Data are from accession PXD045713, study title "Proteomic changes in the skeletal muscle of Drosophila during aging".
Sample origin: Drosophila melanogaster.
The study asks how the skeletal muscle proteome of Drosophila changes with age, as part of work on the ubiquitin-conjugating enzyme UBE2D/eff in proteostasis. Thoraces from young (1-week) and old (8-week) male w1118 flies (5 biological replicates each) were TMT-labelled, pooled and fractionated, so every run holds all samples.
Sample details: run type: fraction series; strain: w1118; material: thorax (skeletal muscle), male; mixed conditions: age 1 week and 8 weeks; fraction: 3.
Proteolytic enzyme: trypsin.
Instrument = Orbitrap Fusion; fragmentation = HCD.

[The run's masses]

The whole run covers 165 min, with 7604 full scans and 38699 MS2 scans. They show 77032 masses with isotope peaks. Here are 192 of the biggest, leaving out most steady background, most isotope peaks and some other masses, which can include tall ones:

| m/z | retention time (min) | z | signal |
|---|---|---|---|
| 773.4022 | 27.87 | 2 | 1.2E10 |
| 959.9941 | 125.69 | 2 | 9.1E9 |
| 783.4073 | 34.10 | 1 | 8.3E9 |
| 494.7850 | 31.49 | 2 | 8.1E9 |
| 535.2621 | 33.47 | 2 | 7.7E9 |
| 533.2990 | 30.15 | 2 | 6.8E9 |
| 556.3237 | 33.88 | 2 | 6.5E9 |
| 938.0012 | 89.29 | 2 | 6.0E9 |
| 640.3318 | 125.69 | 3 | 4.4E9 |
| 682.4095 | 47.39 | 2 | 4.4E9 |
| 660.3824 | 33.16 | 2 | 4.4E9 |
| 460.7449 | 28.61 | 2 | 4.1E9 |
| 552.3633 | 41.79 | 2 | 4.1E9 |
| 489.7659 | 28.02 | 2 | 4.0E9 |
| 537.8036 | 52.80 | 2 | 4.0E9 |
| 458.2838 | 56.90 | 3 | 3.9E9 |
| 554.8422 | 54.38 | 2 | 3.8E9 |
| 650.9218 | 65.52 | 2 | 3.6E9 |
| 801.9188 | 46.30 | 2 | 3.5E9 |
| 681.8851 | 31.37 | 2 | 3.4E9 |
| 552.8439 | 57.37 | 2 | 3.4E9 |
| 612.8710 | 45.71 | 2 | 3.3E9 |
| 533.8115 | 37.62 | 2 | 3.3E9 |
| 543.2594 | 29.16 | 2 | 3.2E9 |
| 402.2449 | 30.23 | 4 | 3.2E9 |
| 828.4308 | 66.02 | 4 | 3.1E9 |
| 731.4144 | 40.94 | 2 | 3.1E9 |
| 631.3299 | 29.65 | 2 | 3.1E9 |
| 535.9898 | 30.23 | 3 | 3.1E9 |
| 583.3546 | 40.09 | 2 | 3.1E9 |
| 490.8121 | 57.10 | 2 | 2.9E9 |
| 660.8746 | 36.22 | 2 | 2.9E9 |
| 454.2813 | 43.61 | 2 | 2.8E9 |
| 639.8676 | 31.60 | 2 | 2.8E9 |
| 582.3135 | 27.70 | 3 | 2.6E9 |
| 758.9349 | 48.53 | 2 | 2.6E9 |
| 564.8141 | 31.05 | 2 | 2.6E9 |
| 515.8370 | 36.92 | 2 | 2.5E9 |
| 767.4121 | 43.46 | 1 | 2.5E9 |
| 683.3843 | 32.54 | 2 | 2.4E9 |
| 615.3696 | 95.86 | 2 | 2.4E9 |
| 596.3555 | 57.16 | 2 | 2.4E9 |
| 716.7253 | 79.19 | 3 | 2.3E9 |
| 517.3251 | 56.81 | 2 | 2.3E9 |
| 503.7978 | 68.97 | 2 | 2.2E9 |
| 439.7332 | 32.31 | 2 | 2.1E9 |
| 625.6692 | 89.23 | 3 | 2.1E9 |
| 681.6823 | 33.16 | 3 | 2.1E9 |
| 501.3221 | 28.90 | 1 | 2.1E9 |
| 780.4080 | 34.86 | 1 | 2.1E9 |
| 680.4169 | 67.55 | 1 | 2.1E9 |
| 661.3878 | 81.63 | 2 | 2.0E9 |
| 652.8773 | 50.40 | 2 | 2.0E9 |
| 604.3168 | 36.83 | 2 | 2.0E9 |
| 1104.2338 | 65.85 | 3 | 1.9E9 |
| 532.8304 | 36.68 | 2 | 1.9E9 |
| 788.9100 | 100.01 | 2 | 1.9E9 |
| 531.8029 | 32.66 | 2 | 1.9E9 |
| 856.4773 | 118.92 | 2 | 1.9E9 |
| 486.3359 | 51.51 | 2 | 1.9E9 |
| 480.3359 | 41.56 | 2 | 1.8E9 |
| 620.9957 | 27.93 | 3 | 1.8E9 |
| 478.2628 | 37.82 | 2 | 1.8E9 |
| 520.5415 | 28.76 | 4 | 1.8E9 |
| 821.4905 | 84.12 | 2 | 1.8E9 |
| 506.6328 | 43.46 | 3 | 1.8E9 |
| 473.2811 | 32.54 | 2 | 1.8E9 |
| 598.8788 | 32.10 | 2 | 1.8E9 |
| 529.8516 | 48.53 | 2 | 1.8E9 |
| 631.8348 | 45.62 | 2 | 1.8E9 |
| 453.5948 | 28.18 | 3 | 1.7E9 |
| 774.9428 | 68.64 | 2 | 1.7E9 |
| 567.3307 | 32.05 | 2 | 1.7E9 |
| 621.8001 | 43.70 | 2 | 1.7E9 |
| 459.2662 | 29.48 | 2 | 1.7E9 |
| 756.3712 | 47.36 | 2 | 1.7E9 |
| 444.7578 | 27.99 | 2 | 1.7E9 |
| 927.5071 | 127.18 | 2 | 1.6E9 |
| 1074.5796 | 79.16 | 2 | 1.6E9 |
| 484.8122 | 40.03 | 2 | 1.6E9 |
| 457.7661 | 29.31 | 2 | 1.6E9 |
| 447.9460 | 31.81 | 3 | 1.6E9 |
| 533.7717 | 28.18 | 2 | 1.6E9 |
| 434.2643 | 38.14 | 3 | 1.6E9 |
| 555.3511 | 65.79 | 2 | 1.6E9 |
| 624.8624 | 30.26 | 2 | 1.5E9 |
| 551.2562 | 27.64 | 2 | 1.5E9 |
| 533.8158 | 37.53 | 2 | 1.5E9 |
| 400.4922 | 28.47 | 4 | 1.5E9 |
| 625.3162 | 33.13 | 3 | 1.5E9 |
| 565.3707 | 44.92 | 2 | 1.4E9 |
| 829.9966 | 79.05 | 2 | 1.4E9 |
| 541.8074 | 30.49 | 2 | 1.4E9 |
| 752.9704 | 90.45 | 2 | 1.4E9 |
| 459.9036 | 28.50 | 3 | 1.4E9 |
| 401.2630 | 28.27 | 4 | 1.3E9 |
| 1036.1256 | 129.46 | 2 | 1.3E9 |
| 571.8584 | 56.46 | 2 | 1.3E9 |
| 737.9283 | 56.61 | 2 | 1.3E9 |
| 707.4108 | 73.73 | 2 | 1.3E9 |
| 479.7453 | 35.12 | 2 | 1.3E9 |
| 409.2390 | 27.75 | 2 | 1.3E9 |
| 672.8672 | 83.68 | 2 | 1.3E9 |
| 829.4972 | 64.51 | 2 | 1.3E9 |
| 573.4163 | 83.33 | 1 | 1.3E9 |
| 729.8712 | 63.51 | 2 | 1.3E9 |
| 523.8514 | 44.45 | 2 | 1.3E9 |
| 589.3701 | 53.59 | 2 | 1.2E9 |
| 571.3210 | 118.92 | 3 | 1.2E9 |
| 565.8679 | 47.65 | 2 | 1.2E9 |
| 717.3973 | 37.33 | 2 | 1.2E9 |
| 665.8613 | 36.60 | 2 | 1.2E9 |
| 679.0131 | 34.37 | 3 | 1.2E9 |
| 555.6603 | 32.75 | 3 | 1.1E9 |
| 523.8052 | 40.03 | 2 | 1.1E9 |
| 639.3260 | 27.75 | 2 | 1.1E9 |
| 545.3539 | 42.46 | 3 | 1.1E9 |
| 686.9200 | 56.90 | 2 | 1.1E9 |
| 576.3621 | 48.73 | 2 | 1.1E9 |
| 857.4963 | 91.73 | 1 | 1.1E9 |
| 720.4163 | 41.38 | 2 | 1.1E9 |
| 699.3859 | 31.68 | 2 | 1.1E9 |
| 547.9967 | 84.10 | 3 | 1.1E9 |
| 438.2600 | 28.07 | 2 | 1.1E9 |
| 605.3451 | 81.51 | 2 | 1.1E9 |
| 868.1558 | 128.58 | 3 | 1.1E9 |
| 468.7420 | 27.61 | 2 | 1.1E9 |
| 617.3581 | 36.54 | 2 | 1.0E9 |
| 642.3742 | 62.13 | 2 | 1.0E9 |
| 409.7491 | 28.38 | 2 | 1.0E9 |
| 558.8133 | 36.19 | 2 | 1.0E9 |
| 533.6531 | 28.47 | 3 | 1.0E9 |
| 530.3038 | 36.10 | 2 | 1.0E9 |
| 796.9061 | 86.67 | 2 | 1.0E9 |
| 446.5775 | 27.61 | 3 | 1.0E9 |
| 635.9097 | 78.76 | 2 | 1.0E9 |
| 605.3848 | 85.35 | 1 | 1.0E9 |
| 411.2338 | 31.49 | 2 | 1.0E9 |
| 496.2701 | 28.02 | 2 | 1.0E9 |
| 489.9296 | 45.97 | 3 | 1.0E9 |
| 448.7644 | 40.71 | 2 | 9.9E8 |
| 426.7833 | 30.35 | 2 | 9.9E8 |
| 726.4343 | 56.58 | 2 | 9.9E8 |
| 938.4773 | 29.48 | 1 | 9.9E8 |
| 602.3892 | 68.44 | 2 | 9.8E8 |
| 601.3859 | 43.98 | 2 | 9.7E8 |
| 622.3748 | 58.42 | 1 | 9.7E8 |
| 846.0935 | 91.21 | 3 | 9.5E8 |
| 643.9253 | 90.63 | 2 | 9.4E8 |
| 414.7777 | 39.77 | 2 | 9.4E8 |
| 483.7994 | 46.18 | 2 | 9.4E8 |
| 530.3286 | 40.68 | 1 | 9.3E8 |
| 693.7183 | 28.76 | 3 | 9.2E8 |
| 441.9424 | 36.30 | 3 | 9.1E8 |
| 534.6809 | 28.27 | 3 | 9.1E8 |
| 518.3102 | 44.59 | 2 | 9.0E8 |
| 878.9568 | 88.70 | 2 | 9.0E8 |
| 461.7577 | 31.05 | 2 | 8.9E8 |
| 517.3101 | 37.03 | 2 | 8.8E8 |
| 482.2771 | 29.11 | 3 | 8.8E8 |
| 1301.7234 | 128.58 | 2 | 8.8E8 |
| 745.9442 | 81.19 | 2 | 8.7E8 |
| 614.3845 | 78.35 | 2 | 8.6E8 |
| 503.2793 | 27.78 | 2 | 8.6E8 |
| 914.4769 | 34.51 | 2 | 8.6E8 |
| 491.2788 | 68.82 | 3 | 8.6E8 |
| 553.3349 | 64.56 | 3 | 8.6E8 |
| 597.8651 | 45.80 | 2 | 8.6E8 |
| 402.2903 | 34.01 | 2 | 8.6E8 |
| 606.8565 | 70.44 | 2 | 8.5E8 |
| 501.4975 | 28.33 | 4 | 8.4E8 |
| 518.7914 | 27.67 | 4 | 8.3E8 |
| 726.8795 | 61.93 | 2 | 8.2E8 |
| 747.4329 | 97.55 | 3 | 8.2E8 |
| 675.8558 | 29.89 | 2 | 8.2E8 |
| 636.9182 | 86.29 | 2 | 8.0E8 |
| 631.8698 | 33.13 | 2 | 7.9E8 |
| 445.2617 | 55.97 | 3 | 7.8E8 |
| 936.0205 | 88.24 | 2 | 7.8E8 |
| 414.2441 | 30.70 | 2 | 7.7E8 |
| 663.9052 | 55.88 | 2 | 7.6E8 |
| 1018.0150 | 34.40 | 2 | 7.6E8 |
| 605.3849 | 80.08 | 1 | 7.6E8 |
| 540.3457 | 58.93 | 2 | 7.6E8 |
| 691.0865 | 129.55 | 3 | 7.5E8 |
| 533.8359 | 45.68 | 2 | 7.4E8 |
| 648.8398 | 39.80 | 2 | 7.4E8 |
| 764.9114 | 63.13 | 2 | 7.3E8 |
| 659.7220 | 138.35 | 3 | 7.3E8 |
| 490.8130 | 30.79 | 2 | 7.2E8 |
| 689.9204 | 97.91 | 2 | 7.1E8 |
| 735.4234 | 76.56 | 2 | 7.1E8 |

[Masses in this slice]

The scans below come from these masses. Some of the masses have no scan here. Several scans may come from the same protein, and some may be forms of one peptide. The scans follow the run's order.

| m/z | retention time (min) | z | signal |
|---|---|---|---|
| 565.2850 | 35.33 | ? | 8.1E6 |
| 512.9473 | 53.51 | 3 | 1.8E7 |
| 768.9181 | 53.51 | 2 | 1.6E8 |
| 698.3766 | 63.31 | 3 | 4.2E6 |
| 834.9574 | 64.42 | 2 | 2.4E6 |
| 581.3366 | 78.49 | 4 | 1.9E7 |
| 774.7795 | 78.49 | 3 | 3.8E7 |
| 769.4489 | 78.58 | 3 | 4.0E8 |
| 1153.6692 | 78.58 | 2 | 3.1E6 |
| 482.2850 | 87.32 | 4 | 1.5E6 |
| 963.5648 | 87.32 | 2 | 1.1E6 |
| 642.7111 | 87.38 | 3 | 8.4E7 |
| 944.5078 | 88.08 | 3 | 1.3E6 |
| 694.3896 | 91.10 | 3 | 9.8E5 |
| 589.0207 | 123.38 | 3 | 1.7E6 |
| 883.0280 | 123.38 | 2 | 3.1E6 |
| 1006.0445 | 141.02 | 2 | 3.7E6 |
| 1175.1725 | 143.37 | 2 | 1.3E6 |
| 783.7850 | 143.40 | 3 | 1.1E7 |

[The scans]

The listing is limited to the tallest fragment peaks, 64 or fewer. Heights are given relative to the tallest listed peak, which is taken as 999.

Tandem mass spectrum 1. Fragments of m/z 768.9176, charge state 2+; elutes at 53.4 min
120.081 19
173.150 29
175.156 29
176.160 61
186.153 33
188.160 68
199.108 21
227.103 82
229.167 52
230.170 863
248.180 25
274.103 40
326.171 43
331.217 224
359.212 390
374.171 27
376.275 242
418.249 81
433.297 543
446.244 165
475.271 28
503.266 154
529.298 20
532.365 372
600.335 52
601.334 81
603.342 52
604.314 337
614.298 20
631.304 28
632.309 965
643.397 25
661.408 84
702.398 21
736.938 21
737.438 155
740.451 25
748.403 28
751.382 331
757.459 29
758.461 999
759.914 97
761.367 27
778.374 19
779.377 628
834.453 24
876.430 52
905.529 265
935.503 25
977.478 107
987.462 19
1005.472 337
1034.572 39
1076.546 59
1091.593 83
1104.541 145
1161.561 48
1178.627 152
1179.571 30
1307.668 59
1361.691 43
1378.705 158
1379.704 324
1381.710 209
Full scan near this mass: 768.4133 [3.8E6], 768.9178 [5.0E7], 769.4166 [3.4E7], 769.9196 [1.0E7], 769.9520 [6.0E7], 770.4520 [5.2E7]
Sequence: (+229.16)-ESGEFPEVGK(+229.16) (0.99)
Protein: CD109 antigen (TepII, A0ZWP1)
Assignments:
- y_1 +K(+229.16), 376.275
- y_2 +G, 433.297
- y_3 +V, 532.365
- y_4 +E, 661.408
- y_5 +P, 758.461
- y_6 +F, 905.529
- y_7 +E, 1034.572
- y_8 +G, 1091.593
- y_9 +S, 1178.627
- b_1 +(+229.16)-E, 359.212
- b_2 +S, 446.244
- b_3 +G, 503.266
- b_4 +E, 632.309
- b_5 +F, 779.377
- b_6 +P, 876.430
- b_7 +E, 1005.472
- b_8 +V, 1104.541
- b_9 +G, 1161.561
- y_4-H2O, 643.397
- y_5-H2O, 740.451
- b_4-H2O, 614.298
- b_5-H2O, 761.367
- b_7-H2O, 987.462
- a_1, 331.217
- a_2, 418.249
- a_3, 475.271
- a_4, 604.314
- a_5, 751.382
- a_7, 977.478
- a_8, 1076.546
- parent-H2O²⁺, 759.914
- internal-PE-CO, 199.108
- internal-PE, 227.103
- internal-SGE, 274.103
- internal-PEV, 326.171
- internal-EFP, 374.171
- immonium F, 120.081
- intact tag, 230.170

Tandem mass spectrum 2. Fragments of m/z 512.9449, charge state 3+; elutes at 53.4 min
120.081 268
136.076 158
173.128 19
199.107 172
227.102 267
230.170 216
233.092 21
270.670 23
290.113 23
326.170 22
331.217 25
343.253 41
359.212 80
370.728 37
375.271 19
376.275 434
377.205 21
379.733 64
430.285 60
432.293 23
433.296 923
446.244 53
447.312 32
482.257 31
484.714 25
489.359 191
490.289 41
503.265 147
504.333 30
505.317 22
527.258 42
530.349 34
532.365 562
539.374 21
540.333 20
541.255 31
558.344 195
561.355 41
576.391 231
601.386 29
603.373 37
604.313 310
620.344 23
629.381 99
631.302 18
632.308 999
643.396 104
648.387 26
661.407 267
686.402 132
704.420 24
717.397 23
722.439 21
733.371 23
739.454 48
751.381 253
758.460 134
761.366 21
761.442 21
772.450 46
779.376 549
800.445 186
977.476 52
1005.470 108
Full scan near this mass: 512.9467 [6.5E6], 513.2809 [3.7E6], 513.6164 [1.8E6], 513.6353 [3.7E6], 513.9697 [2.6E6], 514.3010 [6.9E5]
Same neutral mass as scan 1, at another charge and at about the same time. Recurring here: scan 1's b_4, b_5, b_7, y_1, y_2, y_3, y_4 and y_5.
Sequence: (+229.16)-ESGEFPEVGK(+229.16) (0.90)
Protein: CD109 antigen (TepII, A0ZWP1)
Assignments:
- y_1 +K(+229.16), 376.275
- y_2 +G, 433.296
- y_3 +V, 532.365
- y_4 +E, 661.407
- y_5 +P, 758.460
- y_5²⁺, 379.733
- b_1 +(+229.16)-E, 359.212
- b_2 +S, 446.244
- b_3 +G, 503.265
- b_4 +E, 632.308
- b_5 +F, 779.376
- b_7 +PE, 1005.470
- y_4-H2O, 643.396
- y_5-H2O²⁺, 370.728
- b_5-H2O, 761.366
- a_1, 331.217
- a_4, 604.313
- a_5, 751.381
- a_7, 977.476
- internal-PE-CO, 199.107
- internal-PE, 227.102
- internal-PEV, 326.170
- immonium F, 120.081
- intact tag, 230.170
Likely also present: (+229.16)-LSQAGNYSIK(+229.16), 3+, precursor 513.64. Ions: b_2 430.285, y_2 489.359, b_3 558.344, y_3 576.391, b_4 629.381, b_5 686.402, y_4 739.454, b_6 800.445

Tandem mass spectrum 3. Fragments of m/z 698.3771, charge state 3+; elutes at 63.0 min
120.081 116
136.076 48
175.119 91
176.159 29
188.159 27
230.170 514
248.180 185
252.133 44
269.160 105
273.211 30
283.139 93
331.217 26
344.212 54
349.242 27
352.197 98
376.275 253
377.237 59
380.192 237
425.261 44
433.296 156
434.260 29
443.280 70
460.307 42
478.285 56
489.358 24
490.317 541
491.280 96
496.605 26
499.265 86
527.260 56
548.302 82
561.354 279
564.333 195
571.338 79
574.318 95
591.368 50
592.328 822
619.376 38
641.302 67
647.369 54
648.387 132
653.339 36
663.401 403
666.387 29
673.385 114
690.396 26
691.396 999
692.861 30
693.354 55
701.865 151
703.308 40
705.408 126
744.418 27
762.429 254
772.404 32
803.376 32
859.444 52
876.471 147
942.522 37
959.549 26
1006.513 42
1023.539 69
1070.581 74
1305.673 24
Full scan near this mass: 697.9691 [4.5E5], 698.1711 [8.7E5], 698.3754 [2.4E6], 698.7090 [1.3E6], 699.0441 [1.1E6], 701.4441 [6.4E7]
Sequence: (+229.16)-FGGTVPPGQFNGGSAGGK(+229.16) (0.99)
Protein: Hsc70-interacting protein 2 (HIP-R, Q86DS1)
Assignments:
- y_1 +K(+229.16), 376.275
- y_2 +G, 433.296
- y_3 +G, 490.317
- y_4 +A, 561.354
- y_5 +S, 648.387
- y_6 +G, 705.408
- y_7 +G, 762.429
- y_8 +N, 876.471
- y_9 +F, 1023.539
- y_12 +PGQ, 1305.673
- y_12²⁺, 653.339
- y_13²⁺ +P, 701.865
- b_1 +(+229.16)-F, 377.237
- b_2 +G, 434.260
- b_3 +G, 491.280
- b_4 +T, 592.328
- b_5 +V, 691.396
- b_8 +PPG, 942.522
- b_9 +Q, 1070.581
- y_7-H2O, 744.418
- y_8-NH3, 859.444
- y_9-NH3, 1006.513
- y_13-H2O²⁺, 692.861
- y_13-NH3²⁺, 693.354
- b_4-H2O, 574.318
- b_5-H2O, 673.385
- a_1, 349.242
- a_4, 564.333
- a_5, 663.401
- internal-PPG, 252.133
- internal-PGQ, 283.139
- internal-PPGQ, 380.192
- internal-PPGQF, 527.260
- internal-PPGQFN, 641.302
- immonium F, 120.081
- intact tag, 230.170

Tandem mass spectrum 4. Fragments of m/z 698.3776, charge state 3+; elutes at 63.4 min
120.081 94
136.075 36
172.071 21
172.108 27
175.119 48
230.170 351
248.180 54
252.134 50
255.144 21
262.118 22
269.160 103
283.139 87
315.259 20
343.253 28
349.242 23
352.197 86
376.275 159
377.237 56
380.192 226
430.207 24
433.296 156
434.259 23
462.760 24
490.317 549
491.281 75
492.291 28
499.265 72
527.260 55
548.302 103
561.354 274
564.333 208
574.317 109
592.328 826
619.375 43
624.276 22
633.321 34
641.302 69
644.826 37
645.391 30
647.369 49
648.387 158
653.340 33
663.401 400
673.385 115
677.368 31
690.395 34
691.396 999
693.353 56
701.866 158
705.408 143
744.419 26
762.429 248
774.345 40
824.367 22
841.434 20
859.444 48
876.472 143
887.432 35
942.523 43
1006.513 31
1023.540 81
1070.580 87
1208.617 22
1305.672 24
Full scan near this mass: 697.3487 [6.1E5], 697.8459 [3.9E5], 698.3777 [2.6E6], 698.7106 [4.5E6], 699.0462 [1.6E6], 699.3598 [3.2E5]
Same precursor as scan 3 and at about the same time. The peaks in common include scan 3's y_5, y_6, y_7, y_8, y_9, y_12, y_12²⁺ and y_13²⁺.
Sequence: (+229.16)-FGGTVPPGQFNGGSAGGK(+229.16) (0.99)
Protein: Hsc70-interacting protein 2 (HIP-R, Q86DS1)
Assignments:
- y_1 +K(+229.16), 376.275
- y_2 +G, 433.296
- y_3 +G, 490.317
- y_4 +A, 561.354
- y_5 +S, 648.387
- y_6 +G, 705.408
- y_7 +G, 762.429
- y_8 +N, 876.472
- y_9 +F, 1023.540
- y_11 +GQ, 1208.617
- y_12 +P, 1305.672
- y_12²⁺, 653.340
- y_13²⁺ +P, 701.866
- b_1 +(+229.16)-F, 377.237
- b_2 +G, 434.259
- b_3 +G, 491.281
- b_4 +T, 592.328
- b_5 +V, 691.396
- b_8 +PPG, 942.523
- b_9 +Q, 1070.580
- y_7-H2O, 744.419
- y_8-NH3, 859.444
- y_9-NH3, 1006.513
- y_12-NH3²⁺, 644.826
- y_13-NH3²⁺, 693.353
- b_4-H2O, 574.317
- b_5-H2O, 673.385
- a_1, 349.242
- a_4, 564.333
- a_5, 663.401
- internal-NG, 172.071
- internal-PPG, 252.134
- internal-FN, 262.118
- internal-PGQ, 283.139
- internal-PPGQ, 380.192
- internal-PGQF, 430.207
- internal-PPGQF, 527.260
- internal-PPGQFN, 641.302
- immonium F, 120.081
- intact tag, 230.170

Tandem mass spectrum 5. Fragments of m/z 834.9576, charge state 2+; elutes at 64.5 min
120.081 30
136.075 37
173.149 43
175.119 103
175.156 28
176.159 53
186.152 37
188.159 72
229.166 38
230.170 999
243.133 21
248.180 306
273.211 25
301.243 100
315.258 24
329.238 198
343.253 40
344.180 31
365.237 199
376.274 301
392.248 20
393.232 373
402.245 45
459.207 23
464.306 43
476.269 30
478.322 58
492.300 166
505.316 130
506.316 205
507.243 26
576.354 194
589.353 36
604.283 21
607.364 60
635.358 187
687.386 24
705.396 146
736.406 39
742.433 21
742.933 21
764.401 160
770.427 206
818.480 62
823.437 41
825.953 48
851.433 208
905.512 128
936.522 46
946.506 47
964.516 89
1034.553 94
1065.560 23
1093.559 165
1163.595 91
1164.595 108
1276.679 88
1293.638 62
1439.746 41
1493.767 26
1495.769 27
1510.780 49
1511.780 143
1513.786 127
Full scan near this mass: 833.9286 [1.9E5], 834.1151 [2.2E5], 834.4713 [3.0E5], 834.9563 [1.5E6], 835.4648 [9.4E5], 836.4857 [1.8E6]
Sequence: (+229.16)-YLEESIEAEK(+229.16) (0.99)
Protein: Protein arginine N-methyltransferase 7 (Art7, Q9W1V1)
Assignments:
- y_1 +K(+229.16), 376.274
- y_2 +E, 505.316
- y_3 +A, 576.354
- y_4 +E, 705.396
- y_5 +I, 818.480
- y_6 +S, 905.512
- y_7 +E, 1034.553
- y_8 +E, 1163.595
- y_9 +L, 1276.679
- b_1 +(+229.16)-Y, 393.232
- b_2 +L, 506.316
- b_3 +E, 635.358
- b_4 +E, 764.401
- b_5 +S, 851.433
- b_6 +I, 964.516
- b_7 +E, 1093.559
- b_8 +A, 1164.595
- b_9 +E, 1293.638
- y_4-H2O, 687.386
- b_6-H2O, 946.506
- a_1, 365.237
- a_2, 478.322
- a_3, 607.364
- a_4, 736.406
- a_5, 823.437
- a_6, 936.522
- a_7, 1065.560
- parent-H2O²⁺, 825.953
- internal-LE, 243.133
- internal-LEES, 459.207
- immonium Y, 136.075
- intact tag, 230.170

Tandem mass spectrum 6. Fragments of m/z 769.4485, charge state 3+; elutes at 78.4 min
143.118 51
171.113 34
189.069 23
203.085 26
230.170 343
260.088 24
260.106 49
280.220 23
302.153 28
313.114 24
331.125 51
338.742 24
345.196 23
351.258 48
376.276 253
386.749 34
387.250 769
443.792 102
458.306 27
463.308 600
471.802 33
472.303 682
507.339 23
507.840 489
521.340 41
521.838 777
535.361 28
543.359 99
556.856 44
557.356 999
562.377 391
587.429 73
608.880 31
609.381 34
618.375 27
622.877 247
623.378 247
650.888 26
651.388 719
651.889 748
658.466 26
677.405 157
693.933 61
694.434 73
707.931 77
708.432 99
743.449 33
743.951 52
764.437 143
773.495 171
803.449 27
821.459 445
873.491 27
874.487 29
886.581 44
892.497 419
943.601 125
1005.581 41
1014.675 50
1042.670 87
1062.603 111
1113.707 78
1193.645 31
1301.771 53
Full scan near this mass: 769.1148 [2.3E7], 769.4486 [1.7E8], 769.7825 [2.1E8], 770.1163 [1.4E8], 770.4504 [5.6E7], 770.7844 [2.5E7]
Sequence: (+229.16)-K(+229.16)ADIGVAMGIAGSDVSK(+229.16) (0.99)
Protein: Sodium/potassium-transporting ATPase subunit alpha (Atpalpha, P13607)
Assignments:
- y_1 +K(+229.16), 376.276
- y_2 +S, 463.308
- y_3 +V, 562.377
- y_4 +D, 677.405
- y_5 +S, 764.437
- y_6 +G, 821.459
- y_7 +A, 892.497
- y_8 +I, 1005.581
- y_9 +G, 1062.603
- y_10 +M, 1193.645
- b_1 +(+229.16)-K(+229.16), 587.429
- b_2 +A, 658.466
- b_3 +D, 773.495
- b_3²⁺, 387.250
- b_4 +I, 886.581
- b_4²⁺, 443.792
- b_5 +G, 943.601
- b_5²⁺, 472.303
- b_6 +V, 1042.670
- b_6²⁺, 521.838
- b_7 +A, 1113.707
- b_7²⁺, 557.356
- b_8²⁺ +M, 622.877
- b_9 +G, 1301.771
- b_9²⁺, 651.388
- b_10²⁺ +I, 707.931
- b_11²⁺ +A, 743.449
- y_6-H2O, 803.449
- y_7-H2O, 874.487
- a_6, 1014.675
- internal-IG-CO, 143.118
- internal-IG, 171.113
- internal-MG, 189.069
- internal-AM, 203.085
- internal-GSD, 260.088
- internal-AMG, 260.106
- internal-VAM, 302.153
- internal-AGSD, 331.125
- intact tag, 230.170
- b_8²⁺ iso1, 623.378
- b_9²⁺ iso1, 651.889
- b_10²⁺ iso1, 708.432
- b_11²⁺ iso1, 743.951

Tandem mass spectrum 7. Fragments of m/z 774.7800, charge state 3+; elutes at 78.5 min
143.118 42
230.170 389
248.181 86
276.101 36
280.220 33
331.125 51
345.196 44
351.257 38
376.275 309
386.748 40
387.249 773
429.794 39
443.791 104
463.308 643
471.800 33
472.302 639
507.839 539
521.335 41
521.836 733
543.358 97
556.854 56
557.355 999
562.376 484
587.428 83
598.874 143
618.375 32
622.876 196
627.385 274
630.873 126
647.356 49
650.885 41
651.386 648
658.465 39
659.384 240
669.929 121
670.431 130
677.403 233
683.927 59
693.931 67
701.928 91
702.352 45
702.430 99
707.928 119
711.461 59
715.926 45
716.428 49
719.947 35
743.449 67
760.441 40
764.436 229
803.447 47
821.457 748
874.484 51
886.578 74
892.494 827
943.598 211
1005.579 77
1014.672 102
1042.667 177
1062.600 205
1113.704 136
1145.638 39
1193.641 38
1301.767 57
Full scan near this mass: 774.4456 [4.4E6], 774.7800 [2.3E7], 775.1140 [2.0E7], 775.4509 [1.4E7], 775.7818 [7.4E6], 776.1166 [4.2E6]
Relative to scan 6, this peptide measures about 15.99 Da heavier. Shared peaks include that scan's y_2, y_3, y_4, y_5, y_6, y_7, y_8 and y_9. Moved by the same mass, divided by the ion's charge: that scan's b_8²⁺ to 630.873, b_9²⁺ to 659.384, b_10²⁺ to 715.926.
Sequence: (+229.16)-K(+229.16)ADIGVAM(+15.99)GIAGSDVSK(+229.16) (0.99)
Protein: Sodium/potassium-transporting ATPase subunit alpha (Atpalpha, P13607)
Assignments:
- y_1 +K(+229.16), 376.275
- y_2 +S, 463.308
- y_3 +V, 562.376
- y_4 +D, 677.403
- y_5 +S, 764.436
- y_6 +G, 821.457
- y_7 +A, 892.494
- y_8 +I, 1005.579
- y_9 +G, 1062.600
- b_1 +(+229.16)-K(+229.16), 587.428
- b_2 +A, 658.465
- b_3²⁺ +D, 387.249
- b_4 +I, 886.578
- b_4²⁺, 443.791
- b_5 +G, 943.598
- b_5²⁺, 472.302
- b_6 +V, 1042.667
- b_6²⁺, 521.836
- b_7 +A, 1113.704
- b_7²⁺, 557.355
- b_8²⁺ +M(+15.99), 630.873
- b_9²⁺ +G, 659.384
- b_10²⁺ +I, 715.926
- y_6-H2O, 803.447
- y_7-H2O, 874.484
- y_10-CH4SO, 1145.638
- a_6, 1014.672
- internal-AM(+15.99)G, 276.101
- internal-AGSD, 331.125
- intact tag, 230.170
- b_10²⁺ iso1, 716.428

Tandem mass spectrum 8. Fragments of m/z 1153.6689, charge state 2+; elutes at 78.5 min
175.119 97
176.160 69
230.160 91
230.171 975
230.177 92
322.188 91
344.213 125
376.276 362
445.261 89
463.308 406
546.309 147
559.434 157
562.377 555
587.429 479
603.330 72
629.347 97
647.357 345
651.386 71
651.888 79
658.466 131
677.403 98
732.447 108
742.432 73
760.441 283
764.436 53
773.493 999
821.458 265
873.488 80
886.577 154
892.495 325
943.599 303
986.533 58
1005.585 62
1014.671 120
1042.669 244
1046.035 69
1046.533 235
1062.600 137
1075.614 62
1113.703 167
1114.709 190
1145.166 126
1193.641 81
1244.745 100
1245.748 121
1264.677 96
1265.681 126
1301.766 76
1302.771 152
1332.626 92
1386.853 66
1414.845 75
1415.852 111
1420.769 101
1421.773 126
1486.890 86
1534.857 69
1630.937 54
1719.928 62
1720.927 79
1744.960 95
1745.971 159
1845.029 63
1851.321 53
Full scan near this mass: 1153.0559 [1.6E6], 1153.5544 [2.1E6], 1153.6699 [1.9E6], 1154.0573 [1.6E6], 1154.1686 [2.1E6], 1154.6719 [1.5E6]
Same neutral mass as scan 6, at another charge and at about the same time. Recurring here: scan 6's y_3, y_4, y_5, y_6, y_7, y_8, y_9 and y_10.
Sequence: (+229.16)-K(+229.16)ADIGVAMGIAGSDVSK(+229.16) (0.99)
Protein: Sodium/potassium-transporting ATPase subunit alpha (Atpalpha, P13607)
Assignments:
- y_1 +K(+229.16), 376.276
- y_2 +S, 463.308
- y_3 +V, 562.377
- y_4 +D, 677.403
- y_5 +S, 764.436
- y_6 +G, 821.458
- y_7 +A, 892.495
- y_8 +I, 1005.585
- y_9 +G, 1062.600
- y_10 +M, 1193.641
- y_11 +A, 1264.677
- y_13 +GV, 1420.769
- y_16 +ADI, 1719.928
- b_1 +(+229.16)-K(+229.16), 587.429
- b_2 +A, 658.466
- b_3 +D, 773.493
- b_4 +I, 886.577
- b_5 +G, 943.599
- b_6 +V, 1042.669
- b_7 +A, 1113.703
- b_8 +M, 1244.745
- b_9 +G, 1301.766
- b_9²⁺, 651.386
- b_10 +I, 1414.845
- b_14, 1744.960
- a_1, 559.434
- a_6, 1014.671
- a_10, 1386.853
- parent-NH3²⁺, 1145.166
- intact tag, 230.171
- b_9²⁺ iso1, 651.888
- b_7 iso1, 1114.709
- b_8 iso1, 1245.748
- y_11 iso1, 1265.681
- b_10 iso1, 1415.852
- y_13 iso1, 1421.773
- y_16 iso1, 1720.927
- b_14 iso1, 1745.971

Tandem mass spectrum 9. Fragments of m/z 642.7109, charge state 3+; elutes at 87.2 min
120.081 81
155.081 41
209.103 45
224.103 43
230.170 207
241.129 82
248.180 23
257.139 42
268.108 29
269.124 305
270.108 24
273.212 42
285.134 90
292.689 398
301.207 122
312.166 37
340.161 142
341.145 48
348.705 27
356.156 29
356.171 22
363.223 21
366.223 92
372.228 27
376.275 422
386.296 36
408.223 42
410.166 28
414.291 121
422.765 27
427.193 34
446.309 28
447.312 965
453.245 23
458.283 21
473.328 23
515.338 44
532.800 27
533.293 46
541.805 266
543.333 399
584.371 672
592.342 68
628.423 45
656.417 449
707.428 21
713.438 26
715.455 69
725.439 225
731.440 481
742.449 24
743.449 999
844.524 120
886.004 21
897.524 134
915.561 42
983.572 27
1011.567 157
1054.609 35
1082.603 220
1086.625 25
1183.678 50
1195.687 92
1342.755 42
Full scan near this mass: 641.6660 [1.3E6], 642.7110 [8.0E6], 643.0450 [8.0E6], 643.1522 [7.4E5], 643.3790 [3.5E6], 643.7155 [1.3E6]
Sequence: (+229.16)-AIELSPGNALFHAK(+229.16) (0.99)
Protein: Hsc70-interacting protein 2 (HIP-R, Q86DS1)
Assignments:
- y_1 +K(+229.16), 376.275
- y_2 +A, 447.312
- y_3 +H, 584.371
- y_3²⁺, 292.689
- y_4 +F, 731.440
- y_4²⁺, 366.223
- y_5 +L, 844.524
- y_5²⁺, 422.765
- y_6 +A, 915.561
- y_6²⁺, 458.283
- y_8 +GN, 1086.625
- y_9 +P, 1183.678
- y_9²⁺, 592.342
- b_1 +(+229.16)-A, 301.207
- b_2 +I, 414.291
- b_3 +E, 543.333
- b_4 +L, 656.417
- b_5 +S, 743.449
- b_7 +PG, 897.524
- b_8 +N, 1011.567
- b_9 +A, 1082.603
- b_10 +L, 1195.687
- b_11 +F, 1342.755
- b_5-H2O, 725.439
- a_1, 273.212
- a_2, 386.296
- a_3, 515.338
- a_4, 628.423
- a_5, 715.455
- a_8, 983.572
- a_9, 1054.609
- internal-PG, 155.081
- internal-HA, 209.103
- internal-FH-CO, 257.139
- internal-PGN, 269.124
- internal-FH, 285.134
- internal-PGNA, 340.161
- internal-SPGN, 356.156
- internal-FHA, 356.171
- internal-PGNAL, 453.245
- immonium F, 120.081
- intact tag, 230.170

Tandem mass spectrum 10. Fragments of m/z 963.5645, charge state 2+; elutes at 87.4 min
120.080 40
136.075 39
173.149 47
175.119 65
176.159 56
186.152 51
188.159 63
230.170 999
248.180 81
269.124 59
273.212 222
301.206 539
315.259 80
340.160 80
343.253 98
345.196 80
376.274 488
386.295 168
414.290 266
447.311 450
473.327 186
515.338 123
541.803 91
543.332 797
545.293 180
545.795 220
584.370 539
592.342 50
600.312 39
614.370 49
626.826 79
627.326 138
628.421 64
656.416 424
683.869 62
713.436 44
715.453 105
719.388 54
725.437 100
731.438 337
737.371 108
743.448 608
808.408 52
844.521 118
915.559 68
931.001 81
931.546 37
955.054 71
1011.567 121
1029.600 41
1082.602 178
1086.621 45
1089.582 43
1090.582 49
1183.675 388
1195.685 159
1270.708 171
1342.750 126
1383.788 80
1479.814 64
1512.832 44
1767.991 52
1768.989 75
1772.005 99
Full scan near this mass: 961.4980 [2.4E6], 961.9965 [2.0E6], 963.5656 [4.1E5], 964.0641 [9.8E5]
Same neutral mass as scan 9, in a different charge state and at about the same time. The peaks in common include scan 9's y_2, y_3, y_4, y_5, y_6, y_8, y_9 and y_9²⁺.
Sequence: (+229.16)-AIELSPGNALFHAK(+229.16) (0.99)
Protein: Hsc70-interacting protein 2 (HIP-R, Q86DS1)
Assignments:
- y_1 +K(+229.16), 376.274
- y_2 +A, 447.311
- y_3 +H, 584.370
- y_4 +F, 731.438
- y_5 +L, 844.521
- y_6 +A, 915.559
- y_7 +N, 1029.600
- y_8 +G, 1086.621
- y_9 +P, 1183.675
- y_9²⁺, 592.342
- y_10 +S, 1270.708
- y_11 +L, 1383.788
- y_12 +E, 1512.832
- b_1 +(+229.16)-A, 301.206
- b_2 +I, 414.290
- b_3 +E, 543.332
- b_4 +L, 656.416
- b_5 +S, 743.448
- b_8 +PGN, 1011.567
- b_9 +A, 1082.602
- b_10 +L, 1195.685
- b_11 +F, 1342.750
- b_12 +H, 1479.814
- b_5-H2O, 725.437
- a_1, 273.212
- a_2, 386.295
- a_3, 515.338
- a_4, 628.421
- a_5, 715.453
- parent-NH3²⁺, 955.054
- internal-PGN, 269.124
- internal-PGNA, 340.160
- internal-PGNALF, 600.312
- immonium F, 120.080
- intact tag, 230.170

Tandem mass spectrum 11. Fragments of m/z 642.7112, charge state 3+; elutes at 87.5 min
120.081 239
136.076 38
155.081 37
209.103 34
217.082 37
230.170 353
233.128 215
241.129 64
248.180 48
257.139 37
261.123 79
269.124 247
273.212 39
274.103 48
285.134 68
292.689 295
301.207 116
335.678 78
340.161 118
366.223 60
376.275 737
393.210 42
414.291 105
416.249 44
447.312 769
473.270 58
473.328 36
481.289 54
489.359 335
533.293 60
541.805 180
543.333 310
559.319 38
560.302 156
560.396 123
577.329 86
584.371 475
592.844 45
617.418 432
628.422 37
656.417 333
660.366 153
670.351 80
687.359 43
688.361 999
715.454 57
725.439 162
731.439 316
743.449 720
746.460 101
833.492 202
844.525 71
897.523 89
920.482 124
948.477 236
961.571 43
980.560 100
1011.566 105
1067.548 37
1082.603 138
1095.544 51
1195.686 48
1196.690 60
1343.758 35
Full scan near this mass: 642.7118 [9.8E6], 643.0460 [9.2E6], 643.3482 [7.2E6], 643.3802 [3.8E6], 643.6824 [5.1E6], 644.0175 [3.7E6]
The same precursor as scan 9 and at about the same time. The peaks in common include that scan's b_10, y_1, y_2, y_3, y_3²⁺, y_4, y_4²⁺ and y_5.
Sequence: (+229.16)-AIELSPGNALFHAK(+229.16) (0.99)
Protein: Hsc70-interacting protein 2 (HIP-R, Q86DS1)
Assignments:
- y_1 +K(+229.16), 376.275
- y_2 +A, 447.312
- y_3 +H, 584.371
- y_3²⁺, 292.689
- y_4 +F, 731.439
- y_4²⁺, 366.223
- y_5 +L, 844.525
- b_1 +(+229.16)-A, 301.207
- b_2 +I, 414.291
- b_3 +E, 543.333
- b_4 +L, 656.417
- b_5 +S, 743.449
- b_7 +PG, 897.523
- b_8 +N, 1011.566
- b_9 +A, 1082.603
- b_10 +L, 1195.686
- b_5-H2O, 725.439
- a_1, 273.212
- a_4, 628.422
- a_5, 715.454
- internal-PG, 155.081
- internal-HA, 209.103
- internal-FH-CO, 257.139
- internal-PGN, 269.124
- internal-FH, 285.134
- internal-PGNA, 340.161
- immonium F, 120.081
- intact tag, 230.170
- b_10 iso1, 1196.690

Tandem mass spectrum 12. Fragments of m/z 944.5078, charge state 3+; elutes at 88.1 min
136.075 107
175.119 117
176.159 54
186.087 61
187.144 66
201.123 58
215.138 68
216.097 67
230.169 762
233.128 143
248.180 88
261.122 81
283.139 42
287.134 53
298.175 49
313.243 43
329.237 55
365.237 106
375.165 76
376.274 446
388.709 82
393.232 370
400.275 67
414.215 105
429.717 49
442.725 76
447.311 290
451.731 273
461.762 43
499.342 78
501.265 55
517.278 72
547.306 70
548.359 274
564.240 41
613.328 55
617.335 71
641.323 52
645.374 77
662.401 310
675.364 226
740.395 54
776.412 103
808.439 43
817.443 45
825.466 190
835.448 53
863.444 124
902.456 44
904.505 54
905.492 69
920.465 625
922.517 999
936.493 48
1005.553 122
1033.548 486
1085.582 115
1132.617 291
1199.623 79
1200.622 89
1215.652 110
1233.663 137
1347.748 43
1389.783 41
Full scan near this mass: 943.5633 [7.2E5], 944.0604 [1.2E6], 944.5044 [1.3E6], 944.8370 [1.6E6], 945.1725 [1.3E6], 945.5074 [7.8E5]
Sequence: (+229.16)-YPGQTSGLVTLTNANYPYNTAK(+229.16) (0.90)
Protein: a variant or close relative of CD109 antigen (TepII, A0ZWP1)
Assignments:
- y_1 +K(+229.16), 376.274
- y_2 +A, 447.311
- y_3 +T, 548.359
- y_4 +N, 662.401
- y_5 +Y, 825.466
- y_6 +P, 922.517
- y_6²⁺, 461.762
- y_7 +Y, 1085.582
- y_8 +N, 1199.623
- b_1 +(+229.16)-Y, 393.232
- b_3 +PG, 547.306
- b_4 +Q, 675.364
- b_5 +T, 776.412
- b_6 +S, 863.444
- b_7 +G, 920.465
- b_8 +L, 1033.548
- b_9 +V, 1132.617
- b_10 +T, 1233.663
- y_4-NH3, 645.374
- y_5-NH3, 808.439
- y_6-H2O, 904.505
- y_6-NH3, 905.492
- b_7-H2O, 902.456
- b_10-H2O, 1215.652
- a_1, 365.237
- a_6, 835.448
- a_8, 1005.553
- internal-GQ, 186.087
- internal-TL-CO, 187.144
- internal-VT, 201.123
- internal-TL, 215.138
- internal-TN, 216.097
- internal-YP-CO, 233.128
- internal-YP, 261.122
- internal-PGQ, 283.139
- internal-GQT, 287.134
- internal-NYP, 375.165
- immonium Y, 136.075
- intact tag, 230.169
- y_8 iso1, 1200.622

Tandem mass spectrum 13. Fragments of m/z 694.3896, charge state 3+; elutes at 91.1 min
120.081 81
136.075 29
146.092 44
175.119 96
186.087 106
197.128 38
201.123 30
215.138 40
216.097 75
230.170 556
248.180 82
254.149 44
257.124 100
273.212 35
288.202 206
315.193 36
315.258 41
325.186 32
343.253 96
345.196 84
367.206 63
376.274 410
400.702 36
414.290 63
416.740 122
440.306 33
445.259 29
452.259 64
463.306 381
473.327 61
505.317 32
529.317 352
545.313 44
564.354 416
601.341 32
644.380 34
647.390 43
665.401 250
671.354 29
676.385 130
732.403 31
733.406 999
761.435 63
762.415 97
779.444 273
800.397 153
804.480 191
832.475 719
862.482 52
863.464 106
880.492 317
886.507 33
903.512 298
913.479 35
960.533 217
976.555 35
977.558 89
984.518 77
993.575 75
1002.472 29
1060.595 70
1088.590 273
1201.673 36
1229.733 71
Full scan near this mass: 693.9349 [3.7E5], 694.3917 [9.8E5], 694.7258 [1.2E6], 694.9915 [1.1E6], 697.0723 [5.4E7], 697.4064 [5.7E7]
Sequence: (+229.16)-LADFGVAGQLTNTTSK(+229.16) (0.99)
Protein: non-specific serine/threonine protein kinase (GckIII, Q8IGS1)
Assignments:
- y_1 +K(+229.16), 376.274
- y_2 +S, 463.306
- y_3 +T, 564.354
- y_4 +T, 665.401
- y_5 +N, 779.444
- y_6 +T, 880.492
- y_7 +L, 993.575
- b_1 +(+229.16)-L, 343.253
- b_2 +A, 414.290
- b_3 +D, 529.317
- b_4 +F, 676.385
- b_5 +G, 733.406
- b_6 +V, 832.475
- b_7 +A, 903.512
- b_8 +G, 960.533
- b_9 +Q, 1088.590
- b_10 +L, 1201.673
- y_4-H2O, 647.390
- y_5-H2O, 761.435
- y_5-NH3, 762.415
- y_6-H2O, 862.482
- y_6-NH3, 863.464
- y_7-NH3, 976.555
- a_1, 315.258
- a_6, 804.480
- a_9, 1060.595
- internal-GQ, 186.087
- internal-LT-H2O, 197.128
- internal-LT, 215.138
- internal-TN, 216.097
- internal-AGQ, 257.124
- immonium F, 120.081
- intact tag, 230.170

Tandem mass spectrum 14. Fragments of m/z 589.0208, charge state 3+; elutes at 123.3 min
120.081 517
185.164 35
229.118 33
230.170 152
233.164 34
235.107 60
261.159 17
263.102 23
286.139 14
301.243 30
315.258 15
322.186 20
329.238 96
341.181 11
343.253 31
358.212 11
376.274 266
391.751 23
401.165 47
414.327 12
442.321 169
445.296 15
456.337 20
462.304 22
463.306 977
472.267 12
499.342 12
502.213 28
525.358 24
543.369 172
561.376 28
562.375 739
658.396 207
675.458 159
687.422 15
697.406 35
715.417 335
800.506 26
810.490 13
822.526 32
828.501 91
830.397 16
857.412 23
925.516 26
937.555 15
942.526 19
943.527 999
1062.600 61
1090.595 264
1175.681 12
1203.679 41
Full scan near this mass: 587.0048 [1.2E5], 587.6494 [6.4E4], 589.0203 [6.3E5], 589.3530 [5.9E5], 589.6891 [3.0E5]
Sequence: (+229.16)-VITDGLDFLVSK(+229.16) (0.99)
Protein: CD109 antigen (TepII, A0ZWP1)
Assignments:
- y_1 +K(+229.16), 376.274
- y_2 +S, 463.306
- y_3 +V, 562.375
- y_4 +L, 675.458
- y_5 +F, 822.526
- y_6 +D, 937.555
- b_1 +(+229.16)-V, 329.238
- b_2 +I, 442.321
- b_3 +T, 543.369
- b_4 +D, 658.396
- b_5 +G, 715.417
- b_6 +L, 828.501
- b_7 +D, 943.527
- b_8 +F, 1090.595
- b_9 +L, 1203.679
- y_2-H2O, 445.296
- b_3-H2O, 525.358
- b_5-H2O, 697.406
- b_6-H2O, 810.490
- b_7-H2O, 925.516
- a_1, 301.243
- a_2, 414.327
- a_5, 687.422
- a_6, 800.506
- a_8, 1062.600
- a_9, 1175.681
- internal-LD, 229.118
- internal-FL-CO, 233.164
- internal-DF-CO, 235.107
- internal-FL, 261.159
- internal-DF, 263.102
- internal-DGL, 286.139
- internal-DGLD, 401.165
- immonium F, 120.081
- intact tag, 230.170

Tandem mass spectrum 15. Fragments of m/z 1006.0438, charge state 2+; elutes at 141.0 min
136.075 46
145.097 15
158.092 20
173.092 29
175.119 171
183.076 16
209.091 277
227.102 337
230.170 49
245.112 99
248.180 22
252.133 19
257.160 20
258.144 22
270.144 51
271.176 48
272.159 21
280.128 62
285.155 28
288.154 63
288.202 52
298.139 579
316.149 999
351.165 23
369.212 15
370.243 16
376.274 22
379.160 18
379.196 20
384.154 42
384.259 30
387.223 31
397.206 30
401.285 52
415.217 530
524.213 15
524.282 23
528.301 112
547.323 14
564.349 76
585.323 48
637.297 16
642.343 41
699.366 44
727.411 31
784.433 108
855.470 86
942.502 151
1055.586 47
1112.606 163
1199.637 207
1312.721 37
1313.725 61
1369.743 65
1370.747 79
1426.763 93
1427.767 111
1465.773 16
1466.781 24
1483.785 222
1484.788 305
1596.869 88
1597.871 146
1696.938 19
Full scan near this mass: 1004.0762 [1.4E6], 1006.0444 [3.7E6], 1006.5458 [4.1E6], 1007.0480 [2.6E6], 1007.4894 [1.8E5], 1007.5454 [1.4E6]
Sequence: (+42.01)-TTAVLGGGLSGLSAGYYLLR (0.99)
Protein: Protoporphyrinogen oxidase (Ppox, Q9U8D0)
Assignments:
- y_1 +R, 175.119
- y_2 +L, 288.202
- y_3 +L, 401.285
- y_4 +Y, 564.349
- y_5 +Y, 727.411
- y_6 +G, 784.433
- y_7 +A, 855.470
- y_8 +S, 942.502
- y_9 +L, 1055.586
- y_10 +G, 1112.606
- y_11 +S, 1199.637
- y_12 +L, 1312.721
- y_13 +G, 1369.743
- y_14 +G, 1426.763
- y_15 +G, 1483.785
- y_16 +L, 1596.869
- b_2 +(+42.01)-TT, 245.112
- b_3 +A, 316.149
- b_4 +V, 415.217
- b_5 +L, 528.301
- b_6 +G, 585.323
- b_7 +G, 642.343
- b_8 +G, 699.366
- y_1-NH3, 158.092
- y_2-NH3, 271.176
- y_3-NH3, 384.259
- y_4-NH3, 547.323
- y_15-H2O, 1465.773
- b_2-H2O, 227.102
- b_3-H2O, 298.139
- b_4-H2O, 397.206
- a_3, 288.154
- a_4, 387.223
- internal-TA-CO, 145.097
- internal-TA, 173.092
- internal-GLS, 258.144
- internal-TAV, 272.159
- internal-LGGG, 285.155
- internal-SAGY, 379.160
- internal-GYY, 384.154
- immonium Y, 136.075
- y_13 iso1, 1370.747
- y_14 iso1, 1427.767
- y_15-H2O iso1, 1466.781
- y_15 iso1, 1484.788
- y_16 iso1, 1597.871

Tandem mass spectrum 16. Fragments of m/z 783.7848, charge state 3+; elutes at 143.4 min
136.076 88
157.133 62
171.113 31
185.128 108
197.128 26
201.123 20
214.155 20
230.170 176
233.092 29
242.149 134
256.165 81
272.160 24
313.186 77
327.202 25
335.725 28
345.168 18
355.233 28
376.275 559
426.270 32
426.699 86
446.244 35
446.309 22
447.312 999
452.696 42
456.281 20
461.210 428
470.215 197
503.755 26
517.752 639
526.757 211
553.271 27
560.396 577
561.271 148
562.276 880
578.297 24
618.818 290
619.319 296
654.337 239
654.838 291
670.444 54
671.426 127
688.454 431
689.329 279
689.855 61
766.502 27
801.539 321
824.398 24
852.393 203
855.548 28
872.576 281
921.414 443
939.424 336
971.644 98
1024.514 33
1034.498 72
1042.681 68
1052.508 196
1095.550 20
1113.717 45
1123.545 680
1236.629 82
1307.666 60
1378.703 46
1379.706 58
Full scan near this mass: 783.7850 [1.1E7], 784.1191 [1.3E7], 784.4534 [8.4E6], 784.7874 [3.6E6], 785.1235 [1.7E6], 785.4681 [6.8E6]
Sequence: (+229.16)-TDDQYSLAIAAVALQLAK(+229.16) (0.99)
Protein: CD109 antigen (TepII, A0ZWP1)
Assignments:
- y_1 +K(+229.16), 376.275
- y_2 +A, 447.312
- y_3 +L, 560.396
- y_4 +Q, 688.454
- y_5 +L, 801.539
- y_6 +A, 872.576
- y_7 +V, 971.644
- y_8 +A, 1042.681
- y_9 +A, 1113.717
- b_2 +(+229.16)-TD, 446.244
- b_3 +D, 561.271
- b_4 +Q, 689.329
- b_5 +Y, 852.393
- b_6 +S, 939.424
- b_7 +L, 1052.508
- b_8 +A, 1123.545
- b_9 +I, 1236.629
- b_10 +A, 1307.666
- b_11 +A, 1378.703
- y_4-H2O, 670.444
- y_4-NH3, 671.426
- y_6-NH3, 855.548
- b_6-H2O, 921.414
- b_7-H2O, 1034.498
- a_5, 824.398
- a_7, 1024.514
- a_8, 1095.550
- internal-LA-CO, 157.133
- internal-AV, 171.113
- internal-LA, 185.128
- internal-SL, 201.123
- internal-LQ-CO, 214.155
- internal-LQ, 242.149
- internal-AIA, 256.165
- internal-SLA, 272.160
- internal-ALQ, 313.186
- internal-AIAA, 327.202
- internal-LQL, 355.233
- internal-ALQL, 426.270
- immonium Y, 136.076
- intact tag, 230.170
- b_11 iso1, 1379.706

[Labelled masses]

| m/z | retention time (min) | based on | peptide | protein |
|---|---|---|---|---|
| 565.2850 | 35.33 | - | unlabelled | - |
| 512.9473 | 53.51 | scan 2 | (+229.16)-ESGEFPEVGK(+229.16) | TepII |
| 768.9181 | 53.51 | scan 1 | (+229.16)-ESGEFPEVGK(+229.16) | TepII |
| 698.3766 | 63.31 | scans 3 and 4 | (+229.16)-FGGTVPPGQFNGGSAGGK(+229.16) | HIP-R |
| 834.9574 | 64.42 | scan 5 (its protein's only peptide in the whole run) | (+229.16)-YLEESIEAEK(+229.16) | Art7 (rests on one peptide) |
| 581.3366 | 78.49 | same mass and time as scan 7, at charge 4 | (+229.16)-K(+229.16)ADIGVAM(+15.99)GIAGSDVSK(+229.16) | Atpalpha |
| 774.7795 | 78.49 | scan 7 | (+229.16)-K(+229.16)ADIGVAM(+15.99)GIAGSDVSK(+229.16) | Atpalpha |
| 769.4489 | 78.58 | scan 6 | (+229.16)-K(+229.16)ADIGVAMGIAGSDVSK(+229.16) | Atpalpha |
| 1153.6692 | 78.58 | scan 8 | (+229.16)-K(+229.16)ADIGVAMGIAGSDVSK(+229.16) | Atpalpha |
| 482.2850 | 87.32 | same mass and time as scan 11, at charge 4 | (+229.16)-AIELSPGNALFHAK(+229.16) | HIP-R |
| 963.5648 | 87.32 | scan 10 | (+229.16)-AIELSPGNALFHAK(+229.16) | HIP-R |
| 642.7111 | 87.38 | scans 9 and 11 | (+229.16)-AIELSPGNALFHAK(+229.16) | HIP-R |
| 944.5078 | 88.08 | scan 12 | (+229.16)-YPGQTSGLVTLTNANYPYNTAK(+229.16) | a variant or close relative of TepII |
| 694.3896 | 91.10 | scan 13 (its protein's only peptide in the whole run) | (+229.16)-LADFGVAGQLTNTTSK(+229.16) | GckIII (rests on one peptide) |
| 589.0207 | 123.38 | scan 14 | (+229.16)-VITDGLDFLVSK(+229.16) | TepII |
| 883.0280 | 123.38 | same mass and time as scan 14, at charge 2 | (+229.16)-VITDGLDFLVSK(+229.16) | TepII |
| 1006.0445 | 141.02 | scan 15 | (+42.01)-TTAVLGGGLSGLSAGYYLLR | Ppox |
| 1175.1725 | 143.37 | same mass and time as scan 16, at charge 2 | (+229.16)-TDDQYSLAIAAVALQLAK(+229.16) | TepII |
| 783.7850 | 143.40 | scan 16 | (+229.16)-TDDQYSLAIAAVALQLAK(+229.16) | TepII |

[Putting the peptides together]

- Scans 1, 2, 12, 14 and 16: 4 peptides of CD109 antigen (TepII, A0ZWP1) or of its close relatives.
- Scans 3, 4, 9, 10 and 11: 2 peptides of Hsc70-interacting protein 2 (HIP-R, Q86DS1). These scans cover residues 42-59 and 152-165 of its 377 residues.